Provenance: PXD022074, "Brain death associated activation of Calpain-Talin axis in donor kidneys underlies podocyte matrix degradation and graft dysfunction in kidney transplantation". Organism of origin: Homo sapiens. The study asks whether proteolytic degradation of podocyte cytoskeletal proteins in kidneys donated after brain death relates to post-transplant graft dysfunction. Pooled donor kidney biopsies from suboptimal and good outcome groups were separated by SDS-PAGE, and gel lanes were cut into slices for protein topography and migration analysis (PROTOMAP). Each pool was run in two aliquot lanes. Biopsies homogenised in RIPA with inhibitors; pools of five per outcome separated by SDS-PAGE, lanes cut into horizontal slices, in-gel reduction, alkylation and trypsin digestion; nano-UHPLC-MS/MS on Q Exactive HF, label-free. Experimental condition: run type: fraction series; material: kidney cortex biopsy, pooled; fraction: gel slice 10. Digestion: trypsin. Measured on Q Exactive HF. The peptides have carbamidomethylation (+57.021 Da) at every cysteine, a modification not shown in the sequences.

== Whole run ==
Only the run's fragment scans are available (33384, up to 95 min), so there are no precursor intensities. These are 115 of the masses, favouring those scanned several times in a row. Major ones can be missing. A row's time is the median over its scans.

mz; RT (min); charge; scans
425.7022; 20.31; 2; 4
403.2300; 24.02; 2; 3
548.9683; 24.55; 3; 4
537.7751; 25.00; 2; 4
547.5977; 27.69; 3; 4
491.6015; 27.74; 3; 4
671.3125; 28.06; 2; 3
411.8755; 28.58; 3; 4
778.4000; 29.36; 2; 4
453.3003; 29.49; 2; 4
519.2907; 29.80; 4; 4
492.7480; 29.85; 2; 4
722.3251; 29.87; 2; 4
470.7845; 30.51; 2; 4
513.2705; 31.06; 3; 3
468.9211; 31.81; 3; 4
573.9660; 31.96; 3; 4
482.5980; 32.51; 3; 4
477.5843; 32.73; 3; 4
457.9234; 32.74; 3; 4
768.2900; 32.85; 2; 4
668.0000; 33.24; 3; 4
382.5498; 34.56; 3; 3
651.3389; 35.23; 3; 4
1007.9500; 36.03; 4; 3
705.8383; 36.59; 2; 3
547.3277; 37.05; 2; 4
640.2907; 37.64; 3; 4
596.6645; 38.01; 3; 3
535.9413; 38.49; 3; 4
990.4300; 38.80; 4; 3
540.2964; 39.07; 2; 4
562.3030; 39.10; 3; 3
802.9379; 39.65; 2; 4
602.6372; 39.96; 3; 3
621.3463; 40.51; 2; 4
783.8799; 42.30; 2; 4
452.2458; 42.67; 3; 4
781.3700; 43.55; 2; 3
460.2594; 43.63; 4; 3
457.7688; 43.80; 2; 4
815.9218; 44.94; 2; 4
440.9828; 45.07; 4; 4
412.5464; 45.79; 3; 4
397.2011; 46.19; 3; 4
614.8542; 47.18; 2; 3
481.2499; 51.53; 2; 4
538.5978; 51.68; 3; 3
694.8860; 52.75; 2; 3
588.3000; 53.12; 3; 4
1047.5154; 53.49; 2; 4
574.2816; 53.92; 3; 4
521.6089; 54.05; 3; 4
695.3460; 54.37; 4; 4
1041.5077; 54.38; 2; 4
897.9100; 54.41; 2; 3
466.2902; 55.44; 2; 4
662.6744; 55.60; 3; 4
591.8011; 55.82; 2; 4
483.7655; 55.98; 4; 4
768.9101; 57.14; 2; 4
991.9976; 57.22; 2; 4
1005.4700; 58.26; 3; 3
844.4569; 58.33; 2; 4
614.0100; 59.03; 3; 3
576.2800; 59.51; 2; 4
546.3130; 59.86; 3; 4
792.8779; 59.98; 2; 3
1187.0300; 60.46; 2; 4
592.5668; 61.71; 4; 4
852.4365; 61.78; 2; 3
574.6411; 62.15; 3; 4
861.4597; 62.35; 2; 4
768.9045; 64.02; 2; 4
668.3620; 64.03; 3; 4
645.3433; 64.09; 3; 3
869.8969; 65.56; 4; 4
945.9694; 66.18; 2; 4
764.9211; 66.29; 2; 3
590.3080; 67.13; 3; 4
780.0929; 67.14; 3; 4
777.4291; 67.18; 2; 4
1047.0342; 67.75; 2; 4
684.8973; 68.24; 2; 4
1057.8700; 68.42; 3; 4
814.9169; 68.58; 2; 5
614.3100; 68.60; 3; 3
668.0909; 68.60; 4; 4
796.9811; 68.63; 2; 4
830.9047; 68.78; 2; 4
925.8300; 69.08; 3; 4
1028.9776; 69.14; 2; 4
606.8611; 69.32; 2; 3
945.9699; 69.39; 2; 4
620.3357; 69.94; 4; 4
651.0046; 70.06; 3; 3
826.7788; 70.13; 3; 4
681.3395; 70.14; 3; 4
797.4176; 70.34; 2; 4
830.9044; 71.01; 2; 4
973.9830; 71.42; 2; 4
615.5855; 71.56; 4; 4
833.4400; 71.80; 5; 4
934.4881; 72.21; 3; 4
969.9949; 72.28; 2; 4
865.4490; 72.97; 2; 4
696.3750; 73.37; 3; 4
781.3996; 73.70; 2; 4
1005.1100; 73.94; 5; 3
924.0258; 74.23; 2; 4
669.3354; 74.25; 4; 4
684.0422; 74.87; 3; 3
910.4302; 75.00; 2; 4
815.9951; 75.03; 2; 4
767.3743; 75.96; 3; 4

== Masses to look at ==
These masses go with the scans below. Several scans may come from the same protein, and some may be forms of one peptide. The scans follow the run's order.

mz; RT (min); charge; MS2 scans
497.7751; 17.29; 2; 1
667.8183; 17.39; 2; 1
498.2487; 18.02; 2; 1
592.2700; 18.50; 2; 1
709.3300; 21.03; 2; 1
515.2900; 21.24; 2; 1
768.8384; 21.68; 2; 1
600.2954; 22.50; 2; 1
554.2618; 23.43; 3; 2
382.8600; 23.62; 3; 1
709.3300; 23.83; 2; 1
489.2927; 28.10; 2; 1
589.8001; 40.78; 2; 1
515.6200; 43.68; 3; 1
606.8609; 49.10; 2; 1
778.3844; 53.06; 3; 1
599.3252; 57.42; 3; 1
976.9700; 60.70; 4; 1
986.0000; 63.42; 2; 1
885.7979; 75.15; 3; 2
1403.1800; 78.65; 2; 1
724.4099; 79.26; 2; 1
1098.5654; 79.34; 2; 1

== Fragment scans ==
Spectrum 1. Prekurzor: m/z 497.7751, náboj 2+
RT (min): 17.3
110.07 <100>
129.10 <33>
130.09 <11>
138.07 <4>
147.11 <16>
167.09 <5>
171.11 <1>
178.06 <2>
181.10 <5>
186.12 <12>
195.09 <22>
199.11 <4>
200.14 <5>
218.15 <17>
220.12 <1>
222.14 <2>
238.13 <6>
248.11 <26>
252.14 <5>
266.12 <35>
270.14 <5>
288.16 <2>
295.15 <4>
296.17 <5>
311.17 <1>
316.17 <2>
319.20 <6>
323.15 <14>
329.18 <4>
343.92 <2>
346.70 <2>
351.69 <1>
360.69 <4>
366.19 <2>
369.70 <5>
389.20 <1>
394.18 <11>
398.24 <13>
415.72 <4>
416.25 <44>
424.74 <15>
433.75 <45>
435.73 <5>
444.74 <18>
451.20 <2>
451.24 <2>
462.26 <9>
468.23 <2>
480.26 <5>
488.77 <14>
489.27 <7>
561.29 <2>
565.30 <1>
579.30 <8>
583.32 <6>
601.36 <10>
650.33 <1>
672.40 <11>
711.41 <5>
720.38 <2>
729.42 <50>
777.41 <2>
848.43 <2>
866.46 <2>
Match: AGHGAGKPTAK - 99%
Protein: Prolyl endopeptidase (PREP, P48147)
Labelled peaks: 110.07 imm H; 129.10 y1-H2O; 130.09 y1-NH3; 147.11 y1; 167.09 GH-CO internal; 171.11 PT-CO internal; 181.10 PT-H2O internal; 186.12 GK internal; 195.09 GH internal; 199.11 PT internal; 200.14 y2-H2O; 218.15 y2; 238.13 a3; 248.11 b3-H2O; 252.14 PTA-H2O internal; 266.12 b3; 270.14 PTA internal; 295.15 a4; 319.20 y3; 323.15 b4; 366.19 a5; 389.20 b9^2; 394.18 b5; 398.24 y4-H2O; 415.72 b10-H2O^2; 416.25 y4; 424.74 y9-H2O^2; 433.75 y9^2; 451.20 b6; 462.26 y10^2; 488.77 p-H2O^2; 561.29 b7-H2O; 579.30 b7; 601.36 y6; 672.40 y7; 711.41 y8-H2O; 729.42 y8; 777.41 b9; 848.43 b10

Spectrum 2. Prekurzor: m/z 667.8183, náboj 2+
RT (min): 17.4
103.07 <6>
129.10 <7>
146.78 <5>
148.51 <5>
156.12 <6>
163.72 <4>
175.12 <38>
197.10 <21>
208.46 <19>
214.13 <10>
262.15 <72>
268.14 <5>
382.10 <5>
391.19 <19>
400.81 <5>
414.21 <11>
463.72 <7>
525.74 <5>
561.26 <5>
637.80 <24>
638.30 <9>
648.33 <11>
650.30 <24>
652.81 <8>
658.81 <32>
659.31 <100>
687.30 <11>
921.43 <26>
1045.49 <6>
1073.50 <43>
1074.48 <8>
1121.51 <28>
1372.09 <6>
Match: GRAEGSEKEESR - 99%
Protein: Leucine-rich repeat-containing protein 47 (LRRC47, Q8N1G4)
Labelled peaks: 175.12 y1; 197.10 b2-NH3; 214.13 b2; 262.15 y2; 268.14 b3-NH3; 391.19 y3; 414.21 b4; 463.72 b9-H2O^2; 525.74 y9^2; 561.26 y10^2; 648.33 y5; 658.81 p-H2O^2; 659.31 p-NH3^2; 687.30 b7; 921.43 y8; 1045.49 a10; 1073.50 b10; 1121.51 y10

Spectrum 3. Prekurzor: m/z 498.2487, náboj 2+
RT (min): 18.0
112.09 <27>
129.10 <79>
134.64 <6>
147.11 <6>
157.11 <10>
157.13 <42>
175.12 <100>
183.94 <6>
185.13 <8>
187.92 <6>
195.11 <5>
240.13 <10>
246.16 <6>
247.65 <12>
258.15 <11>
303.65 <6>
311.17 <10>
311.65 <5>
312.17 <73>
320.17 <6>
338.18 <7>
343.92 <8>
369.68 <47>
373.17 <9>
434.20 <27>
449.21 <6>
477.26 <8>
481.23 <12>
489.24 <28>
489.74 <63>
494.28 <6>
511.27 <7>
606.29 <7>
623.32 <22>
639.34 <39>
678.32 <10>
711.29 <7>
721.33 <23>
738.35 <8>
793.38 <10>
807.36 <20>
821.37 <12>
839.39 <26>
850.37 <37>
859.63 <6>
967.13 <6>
Match: KEDEYRR - 98%
Protein: Na(+)/dicarboxylate cotransporter 3 (SLC13A3, Q8WWT9)
Labelled peaks: 112.09 imm R-NH3; 157.11 y1-H2O; 175.12 y1; 240.13 b2-H2O; 258.15 b2; 303.65 y4-NH3^2; 312.17 y4^2; 320.17 YR internal; 369.68 y5^2; 373.17 b3; 434.20 y6^2; 449.21 EYR internal; 477.26 y3-NH3; 489.24 p-H2O^2; 489.74 p-NH3^2; 494.28 y3; 606.29 y4-NH3; 623.32 y4; 721.33 y5-NH3; 738.35 y5; 793.38 a6; 821.37 b6; 850.37 y6-NH3

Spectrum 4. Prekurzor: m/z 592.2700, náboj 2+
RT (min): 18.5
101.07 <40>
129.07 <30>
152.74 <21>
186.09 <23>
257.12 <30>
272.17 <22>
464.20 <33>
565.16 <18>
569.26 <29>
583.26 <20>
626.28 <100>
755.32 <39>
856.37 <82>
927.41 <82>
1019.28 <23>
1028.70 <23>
Match: AGQATEGHCPR - 99%
Protein: Selenocysteine-specific elongation factor (EEFSEC, P57772)
Labelled peaks: 101.07 a2; 129.07 b2; 186.09 GQ internal; 257.12 b3; 272.17 y2; 464.20 y8^2; 569.26 y4; 583.26 p-H2O^2; 626.28 y5; 755.32 y6; 856.37 y7; 927.41 y8

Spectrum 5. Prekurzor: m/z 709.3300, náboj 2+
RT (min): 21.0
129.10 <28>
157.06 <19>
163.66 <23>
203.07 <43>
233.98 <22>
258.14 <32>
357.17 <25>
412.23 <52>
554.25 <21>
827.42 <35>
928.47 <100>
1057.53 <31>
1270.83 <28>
Match: SDGTETSTNLHQK - 90%
Protein: Prolyl endopeptidase (PREP, P48147)
Labelled peaks: 129.10 y1-H2O; 203.07 b2; 258.14 y2-NH3; 412.23 y3; 827.42 y7; 928.47 y8; 1057.53 y9

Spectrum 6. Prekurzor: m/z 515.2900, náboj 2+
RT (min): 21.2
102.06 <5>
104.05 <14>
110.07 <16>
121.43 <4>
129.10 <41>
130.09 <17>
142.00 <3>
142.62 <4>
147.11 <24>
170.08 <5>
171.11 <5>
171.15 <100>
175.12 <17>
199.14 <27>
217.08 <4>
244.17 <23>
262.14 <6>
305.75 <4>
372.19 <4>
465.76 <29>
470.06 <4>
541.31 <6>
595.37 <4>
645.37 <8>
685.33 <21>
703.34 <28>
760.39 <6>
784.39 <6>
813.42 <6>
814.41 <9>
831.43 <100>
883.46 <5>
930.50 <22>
Match: VVADRVQDK - 99%
Protein: Threonine synthase-like 1 (THNSL1, Q8IYQ7)
Labelled peaks: 129.10 y1-H2O; 130.09 y1-NH3; 147.11 y1; 171.11 VA internal; 171.15 a2; 199.14 b2; 262.14 y2; 372.19 y3-H2O; 465.76 y8^2; 541.31 b5; 645.37 y5; 760.39 y6; 813.42 y7-H2O; 814.41 y7-NH3; 831.43 y7; 883.46 b8; 930.50 y8

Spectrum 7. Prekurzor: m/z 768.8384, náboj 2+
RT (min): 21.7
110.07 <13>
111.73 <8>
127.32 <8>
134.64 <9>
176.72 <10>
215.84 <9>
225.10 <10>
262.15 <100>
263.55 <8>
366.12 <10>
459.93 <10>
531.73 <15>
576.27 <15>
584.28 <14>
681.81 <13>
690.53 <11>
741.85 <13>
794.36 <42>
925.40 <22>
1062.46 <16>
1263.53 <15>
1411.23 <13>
Match: SSVNSHMTQSTDSR - 90%
Protein: CDKN2A-interacting protein (CDKN2AIP, Q9NXV6)
Labelled peaks: 110.07 imm H; 225.10 SH internal; 262.15 y2; 531.73 y9^2; 681.81 y12^2; 794.36 y7; 925.40 y8; 1062.46 y9; 1263.53 y11

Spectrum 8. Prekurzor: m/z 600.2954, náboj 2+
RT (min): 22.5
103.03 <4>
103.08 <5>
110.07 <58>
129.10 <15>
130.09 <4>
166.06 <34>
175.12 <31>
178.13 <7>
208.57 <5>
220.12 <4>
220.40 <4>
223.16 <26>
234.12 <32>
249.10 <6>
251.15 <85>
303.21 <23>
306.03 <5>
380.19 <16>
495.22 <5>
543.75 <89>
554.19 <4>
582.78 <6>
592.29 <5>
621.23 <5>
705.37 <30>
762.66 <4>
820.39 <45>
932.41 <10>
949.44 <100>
Match: LHEDLCEKR - 99%
Protein: Leucine-rich repeat-containing protein 47 (LRRC47, Q8N1G4)
Labelled peaks: 110.07 imm H; 175.12 y1; 223.16 a2; 251.15 b2; 303.21 y2; 380.19 b3; 495.22 b4; 543.75 y8^2; 592.29 y4; 705.37 y5; 820.39 y6; 932.41 y7-NH3; 949.44 y7

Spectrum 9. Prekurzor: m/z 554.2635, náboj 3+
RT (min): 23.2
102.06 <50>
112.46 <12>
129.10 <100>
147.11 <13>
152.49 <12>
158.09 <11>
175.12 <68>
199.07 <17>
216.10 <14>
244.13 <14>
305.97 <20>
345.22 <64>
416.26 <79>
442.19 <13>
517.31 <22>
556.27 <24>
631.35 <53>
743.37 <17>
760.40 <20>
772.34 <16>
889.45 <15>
Match: KDPSQESEENTAAVR - 99%
Protein: Na(+)/dicarboxylate cotransporter 3 (SLC13A3, Q8WWT9)
Labelled peaks: 102.06 imm E; 158.09 y1-NH3; 175.12 y1; 216.10 SQ internal; 244.13 b2; 345.22 y3; 416.26 y4; 442.19 b8-H2O^2; 517.31 y5; 556.27 b5; 631.35 y6; 743.37 y7-NH3; 760.40 y7; 772.34 b7; 889.45 y8

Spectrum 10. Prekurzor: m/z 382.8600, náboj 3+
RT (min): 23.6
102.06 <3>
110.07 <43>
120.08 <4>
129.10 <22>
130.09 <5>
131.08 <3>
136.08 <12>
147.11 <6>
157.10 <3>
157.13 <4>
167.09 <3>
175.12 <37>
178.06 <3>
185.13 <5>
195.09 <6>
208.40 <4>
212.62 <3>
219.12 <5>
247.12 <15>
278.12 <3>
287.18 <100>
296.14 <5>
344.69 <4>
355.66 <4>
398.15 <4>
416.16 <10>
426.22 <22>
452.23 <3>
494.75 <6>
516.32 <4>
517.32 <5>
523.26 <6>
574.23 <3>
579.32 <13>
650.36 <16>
Match: TGHYDLRER - 99%
Protein: Threonine synthase-like 1 (THNSL1, Q8IYQ7)
Labelled peaks: 102.06 imm E; 110.07 imm H; 131.08 a2; 136.08 imm Y; 167.09 GH-CO internal; 175.12 y1; 195.09 GH internal; 278.12 b3-H2O; 287.18 y4^2; 296.14 b3; 344.69 y5^2; 416.16 HYD internal; 426.22 y6^2; 494.75 y7^2; 523.26 y8^2; 574.23 b5

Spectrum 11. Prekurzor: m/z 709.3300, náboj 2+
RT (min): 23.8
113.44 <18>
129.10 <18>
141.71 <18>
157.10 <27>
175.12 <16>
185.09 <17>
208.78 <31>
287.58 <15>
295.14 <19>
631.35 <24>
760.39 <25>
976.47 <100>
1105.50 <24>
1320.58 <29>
Compared with scan 9, the neutral mass is about 243.12 Da lighter. The peaks in common include that scan's y1, y6 and y7.
Match: PSQESEENTAAVR - 99%
Protein: Na(+)/dicarboxylate cotransporter 3 (SLC13A3, Q8WWT9)
Labelled peaks: 157.10 a2; 175.12 y1; 185.09 b2; 295.14 b3-H2O; 631.35 y6; 760.39 y7; 976.47 y9; 1105.50 y10; 1320.58 y12

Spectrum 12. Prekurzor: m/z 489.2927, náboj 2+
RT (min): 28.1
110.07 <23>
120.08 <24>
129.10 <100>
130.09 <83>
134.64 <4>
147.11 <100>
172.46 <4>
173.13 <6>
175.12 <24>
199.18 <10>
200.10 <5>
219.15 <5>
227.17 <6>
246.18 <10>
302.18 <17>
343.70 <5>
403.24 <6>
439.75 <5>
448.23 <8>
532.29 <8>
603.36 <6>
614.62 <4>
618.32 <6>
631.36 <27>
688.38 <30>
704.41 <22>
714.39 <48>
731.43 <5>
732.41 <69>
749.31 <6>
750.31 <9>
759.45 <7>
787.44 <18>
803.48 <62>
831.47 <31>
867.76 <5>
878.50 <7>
Match: VFREVTVK - 99%
Protein: Prolyl endopeptidase (PREP, P48147)
Labelled peaks: 120.08 imm F; 129.10 y1-H2O; 130.09 y1-NH3; 147.11 y1; 219.15 a2; 246.18 y2; 403.24 b3; 439.75 y7^2; 532.29 b4; 603.36 a5; 631.36 b5; 704.41 a6; 714.39 b6-H2O; 732.41 b6; 803.48 a7; 831.47 b7; 878.50 y7

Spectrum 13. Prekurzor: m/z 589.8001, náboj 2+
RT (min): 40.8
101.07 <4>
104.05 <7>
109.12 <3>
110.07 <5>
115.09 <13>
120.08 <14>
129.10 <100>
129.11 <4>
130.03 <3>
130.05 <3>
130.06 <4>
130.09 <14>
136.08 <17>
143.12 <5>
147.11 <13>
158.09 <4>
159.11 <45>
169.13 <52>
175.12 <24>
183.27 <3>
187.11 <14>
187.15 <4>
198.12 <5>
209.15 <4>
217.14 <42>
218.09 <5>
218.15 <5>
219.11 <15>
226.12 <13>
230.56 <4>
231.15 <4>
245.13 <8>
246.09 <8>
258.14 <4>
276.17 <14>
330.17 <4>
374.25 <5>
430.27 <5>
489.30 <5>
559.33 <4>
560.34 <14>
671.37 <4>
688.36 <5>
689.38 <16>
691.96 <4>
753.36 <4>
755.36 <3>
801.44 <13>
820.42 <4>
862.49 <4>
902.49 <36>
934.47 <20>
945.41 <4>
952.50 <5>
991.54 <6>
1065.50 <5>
Match: IMNMEAGTLAK - 99%
Protein: Medium-chain acyl-CoA ligase ACSF2, mitochondrial (ACSF2, Q96CM8)
Labelled peaks: 104.05 imm M; 129.10 y1-H2O; 130.09 y1-NH3; 147.11 y1; 217.14 a2; 218.15 y2; 245.13 b2; 489.30 y5; 560.34 y6; 671.37 y7-H2O; 689.38 y7; 820.42 y8; 934.47 y9; 1065.50 y10

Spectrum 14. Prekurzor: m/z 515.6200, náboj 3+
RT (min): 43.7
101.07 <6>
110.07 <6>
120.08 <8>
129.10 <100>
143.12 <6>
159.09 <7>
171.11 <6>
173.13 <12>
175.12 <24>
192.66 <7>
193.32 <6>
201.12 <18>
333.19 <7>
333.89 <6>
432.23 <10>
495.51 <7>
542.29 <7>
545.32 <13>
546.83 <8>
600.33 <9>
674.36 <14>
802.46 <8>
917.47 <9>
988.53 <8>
Match: SKDLLADKELWAR - 98%
Protein: Unconventional prefoldin RPB5 interactor 1 (URI1, O94763)
Labelled peaks: 159.09 imm W; 175.12 y1; 432.23 y3; 542.29 y9-H2O^2; 545.32 y4; 674.36 y5; 802.46 y6; 917.47 y7; 988.53 y8

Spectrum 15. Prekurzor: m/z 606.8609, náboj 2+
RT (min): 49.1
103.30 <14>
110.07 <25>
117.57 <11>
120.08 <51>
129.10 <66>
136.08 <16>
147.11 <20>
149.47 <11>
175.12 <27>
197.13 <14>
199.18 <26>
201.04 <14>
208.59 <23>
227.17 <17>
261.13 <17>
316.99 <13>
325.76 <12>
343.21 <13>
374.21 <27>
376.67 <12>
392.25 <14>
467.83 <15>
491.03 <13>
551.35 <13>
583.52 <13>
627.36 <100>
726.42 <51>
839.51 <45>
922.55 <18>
Match: ILM[+15.9949]LVGVQPAR - 99%
Protein: Na(+)/dicarboxylate cotransporter 3 (SLC13A3, Q8WWT9)
Labelled peaks: 175.12 y1; 199.18 a2; 227.17 b2; 261.13 LM[+15.9949] internal; 343.21 y3; 374.21 b3; 627.36 y6; 726.42 y7; 839.51 y8

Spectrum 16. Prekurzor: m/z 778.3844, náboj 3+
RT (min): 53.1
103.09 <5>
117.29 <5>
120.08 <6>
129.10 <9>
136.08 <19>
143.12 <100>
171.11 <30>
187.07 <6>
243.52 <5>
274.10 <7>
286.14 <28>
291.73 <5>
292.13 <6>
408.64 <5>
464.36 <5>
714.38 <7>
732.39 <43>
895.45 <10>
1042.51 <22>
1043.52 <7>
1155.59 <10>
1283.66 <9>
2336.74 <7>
Match: GIDASDYQTVQIFYPSKDGTK - 90%
Protein: Prolyl endopeptidase (PREP, P48147)
Labelled peaks: 120.08 imm F; 129.10 y1-H2O; 136.08 imm Y; 143.12 a2; 171.11 b2; 187.07 DA internal; 274.10 DAS internal; 286.14 b3; 292.13 YQ internal; 714.38 y7-H2O; 732.39 y7; 895.45 y8; 1042.51 y9; 1155.59 y10; 1283.66 y11

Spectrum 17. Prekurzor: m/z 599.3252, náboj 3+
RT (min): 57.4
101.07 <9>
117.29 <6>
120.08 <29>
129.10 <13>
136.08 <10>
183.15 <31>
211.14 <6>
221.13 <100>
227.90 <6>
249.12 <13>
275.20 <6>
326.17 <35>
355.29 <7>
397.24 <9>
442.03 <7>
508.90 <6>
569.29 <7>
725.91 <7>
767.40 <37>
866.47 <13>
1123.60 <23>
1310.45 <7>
Match: TFPLDVGSIVGYSGQKK - 90%
Protein: Prolyl endopeptidase (PREP, P48147)
Labelled peaks: 101.07 imm Q; 120.08 imm F; 129.10 y1-H2O; 136.08 imm Y; 183.15 PL-CO internal; 211.14 PL internal; 221.13 a2; 249.12 b2; 275.20 y2; 326.17 PLD internal; 569.29 PLDVGS internal; 725.91 y14^2; 767.40 y7; 866.47 y8; 1123.60 y11

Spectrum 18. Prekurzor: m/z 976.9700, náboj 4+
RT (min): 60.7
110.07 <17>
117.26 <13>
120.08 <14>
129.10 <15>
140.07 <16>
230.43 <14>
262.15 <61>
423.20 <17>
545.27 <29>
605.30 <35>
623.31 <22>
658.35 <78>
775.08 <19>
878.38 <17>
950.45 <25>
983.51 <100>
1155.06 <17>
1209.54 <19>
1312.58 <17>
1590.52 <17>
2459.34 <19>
Match: N[+0.9840]GLHTVPTEMQFLASTEAKDHPGETEVPLDLPADSR selected as M+1 - 90%
Protein: Na(+)/dicarboxylate cotransporter 3 (SLC13A3, Q8WWT9)
Labelled peaks: 110.07 imm H; 120.08 imm F; 262.15 y2; 423.20 b4; 545.27 y5; 605.30 b6-H2O; 623.31 b6; 658.35 y6; 950.45 b9; 983.51 y9; 1155.06 b21^2; 1209.54 b11

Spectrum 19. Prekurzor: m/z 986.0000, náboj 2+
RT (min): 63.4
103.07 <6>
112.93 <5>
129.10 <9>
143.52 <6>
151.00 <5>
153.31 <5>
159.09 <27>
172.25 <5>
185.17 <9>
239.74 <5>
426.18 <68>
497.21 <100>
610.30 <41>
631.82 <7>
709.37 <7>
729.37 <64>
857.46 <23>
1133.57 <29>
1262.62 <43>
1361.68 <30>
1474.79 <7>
Match: [-17.0265]-QQWALVEFEKPVTCPR - 90%
Protein: Selenocysteine-specific elongation factor (EEFSEC, P57772)
Labelled peaks: 159.09 imm W; 426.18 b3; 497.21 b4; 610.30 b5; 631.82 y10^2; 709.37 b6; 729.37 y6; 857.46 y7; 1133.57 y9; 1262.62 y10; 1361.68 y11; 1474.79 y12

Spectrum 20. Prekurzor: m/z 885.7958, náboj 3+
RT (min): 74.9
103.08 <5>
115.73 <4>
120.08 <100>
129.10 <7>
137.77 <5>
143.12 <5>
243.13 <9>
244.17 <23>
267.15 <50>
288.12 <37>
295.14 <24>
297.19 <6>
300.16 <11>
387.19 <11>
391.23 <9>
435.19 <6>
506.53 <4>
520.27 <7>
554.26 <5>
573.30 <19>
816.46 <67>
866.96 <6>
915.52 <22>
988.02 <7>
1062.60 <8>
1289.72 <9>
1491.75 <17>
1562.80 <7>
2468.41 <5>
Match: FFSEAVIEGLASDGGLFVPAKEFPK - 90%
Protein: Threonine synthase-like 1 (THNSL1, Q8IYQ7)
Labelled peaks: 120.08 imm F; 129.10 y1-H2O; 243.13 IE internal; 244.17 y2; 267.15 a2; 288.12 SEA internal; 295.14 b2; 297.19 PAK internal; 300.16 EAV internal; 387.19 SEAV internal; 391.23 y3; 435.19 FSEA internal; 520.27 y4; 573.30 PAKEF internal; 816.46 y7; 866.96 y17^2; 915.52 y8; 988.02 y19^2; 1062.60 y9; 1289.72 y12; 1562.80 y15

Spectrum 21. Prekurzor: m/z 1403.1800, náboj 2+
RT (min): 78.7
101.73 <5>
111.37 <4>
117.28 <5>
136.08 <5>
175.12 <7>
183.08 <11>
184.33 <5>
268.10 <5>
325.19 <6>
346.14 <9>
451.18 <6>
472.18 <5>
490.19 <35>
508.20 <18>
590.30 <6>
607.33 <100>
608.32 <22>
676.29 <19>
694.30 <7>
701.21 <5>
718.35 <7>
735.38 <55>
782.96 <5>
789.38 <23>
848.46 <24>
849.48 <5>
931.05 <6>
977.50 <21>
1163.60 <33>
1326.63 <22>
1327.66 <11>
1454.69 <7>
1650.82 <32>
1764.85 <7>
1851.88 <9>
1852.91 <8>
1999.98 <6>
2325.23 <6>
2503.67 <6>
Match: [+42.0106]-ASYSGVSLFSNPVQYWEIQPSTFR - 90%
Protein: Decorin (DCN, P07585)
Labelled peaks: 136.08 imm Y; 175.12 y1; 183.08 b2-H2O; 325.19 PVQ internal; 346.14 b3-H2O; 451.18 b4; 490.19 b5-H2O; 508.20 b5; 590.30 y5-NH3; 607.33 y5; 676.29 b7-H2O; 694.30 b7; 718.35 y6-NH3; 735.38 y6; 789.38 b8-H2O; 848.46 y7; 977.50 y8; 1163.60 y9; 1326.63 y10; 1454.69 y11; 1650.82 y13; 1764.85 y14; 1851.88 y15

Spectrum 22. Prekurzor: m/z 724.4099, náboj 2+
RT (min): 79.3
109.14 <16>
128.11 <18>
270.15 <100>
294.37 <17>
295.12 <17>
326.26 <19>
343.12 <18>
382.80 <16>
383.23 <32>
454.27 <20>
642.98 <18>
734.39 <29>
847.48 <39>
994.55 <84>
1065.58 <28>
Match: [+42.0106]-LNLAFIANLFNR - 40%
Protein: Plastin-2 (LCP1, P13796), if the peptide is right
Labelled peaks: 128.11 a1; 270.15 b2; 383.23 b3; 454.27 b4; 734.39 y6; 847.48 y7; 994.55 y8; 1065.58 y9

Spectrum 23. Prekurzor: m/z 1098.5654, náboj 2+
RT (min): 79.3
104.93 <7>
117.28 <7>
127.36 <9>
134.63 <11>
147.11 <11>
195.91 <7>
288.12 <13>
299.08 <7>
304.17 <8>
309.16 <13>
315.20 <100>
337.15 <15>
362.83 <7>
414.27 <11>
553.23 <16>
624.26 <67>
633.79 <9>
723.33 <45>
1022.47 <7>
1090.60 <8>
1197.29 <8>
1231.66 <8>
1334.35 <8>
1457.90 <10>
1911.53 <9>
Match: [+42.0106]-FFSEAVIEGLASDGGLFVPAK - 40%
Protein: Threonine synthase-like 1 (THNSL1, Q8IYQ7), if the peptide is right
Labelled peaks: 147.11 y1; 288.12 SEA internal; 309.16 a2; 315.20 y3; 337.15 b2; 414.27 y4; 553.23 b4; 624.26 b5; 723.33 b6; 1022.47 b9; 1231.66 y13

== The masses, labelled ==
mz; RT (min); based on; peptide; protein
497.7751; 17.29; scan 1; AGHGAGKPTAK; PREP
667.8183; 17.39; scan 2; GRAEGSEKEESR; LRRC47
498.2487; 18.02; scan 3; KEDEYRR; SLC13A3
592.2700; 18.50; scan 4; AGQATEGHCPR; EEFSEC
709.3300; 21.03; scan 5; SDGTETSTNLHQK; PREP
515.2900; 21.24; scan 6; VVADRVQDK; THNSL1
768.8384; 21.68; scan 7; SSVNSHMTQSTDSR; CDKN2AIP
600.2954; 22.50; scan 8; LHEDLCEKR; LRRC47
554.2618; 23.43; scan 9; KDPSQESEENTAAVR; SLC13A3
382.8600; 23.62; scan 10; TGHYDLRER; THNSL1
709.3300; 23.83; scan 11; PSQESEENTAAVR; SLC13A3
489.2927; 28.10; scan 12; VFREVTVK; PREP
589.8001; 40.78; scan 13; IMNMEAGTLAK; ACSF2
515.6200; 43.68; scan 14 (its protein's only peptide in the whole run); SKDLLADKELWAR; URI1 (rests on one peptide)
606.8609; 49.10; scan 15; ILM[+15.9949]LVGVQPAR; SLC13A3
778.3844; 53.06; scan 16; GIDASDYQTVQIFYPSKDGTK; PREP
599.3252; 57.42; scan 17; TFPLDVGSIVGYSGQKK; PREP
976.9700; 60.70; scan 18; N[+0.9840]GLHTVPTEMQFLASTEAKDHPGETEVPLDLPADSR selected as M+1; SLC13A3
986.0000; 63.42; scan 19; [-17.0265]-QQWALVEFEKPVTCPR; EEFSEC
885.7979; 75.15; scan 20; FFSEAVIEGLASDGGLFVPAKEFPK; THNSL1
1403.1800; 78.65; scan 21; [+42.0106]-ASYSGVSLFSNPVQYWEIQPSTFR; DCN
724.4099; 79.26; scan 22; [+42.0106]-LNLAFIANLFNR (only a guess); LCP1, if the peptide is right
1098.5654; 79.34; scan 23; [+42.0106]-FFSEAVIEGLASDGGLFVPAK (only a guess); THNSL1, if the peptide is right

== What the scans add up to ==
- Scans 1, 5, 12, 16 and 17: 5 peptides of Prolyl endopeptidase (PREP, P48147). These scans cover residues 197-209, 374-390, 421-449 and 678-688 of its 710 residues.
- Scans 2 and 8: 2 peptides of Leucine-rich repeat-containing protein 47 (LRRC47, Q8N1G4). These scans cover residues 270-281 and 362-370 of its 583 residues.
- Scans 3, 9, 11, 15 and 18: 5 peptides of Na(+)/dicarboxylate cotransporter 3 (SLC13A3, Q8WWT9). These scans cover residues 116-126, 170-184 and 186-228 of its 602 residues.
- Scans 4 and 19: 2 peptides of Selenocysteine-specific elongation factor (EEFSEC, P57772). These scans cover residues 398-424 of its 596 residues.
- Scans 6, 10 and 20: 3 peptides of Threonine synthase-like 1 (THNSL1, Q8IYQ7). These scans cover residues 250-274, 546-554 and 648-656 of its 743 residues. Scan 23 may belong here too.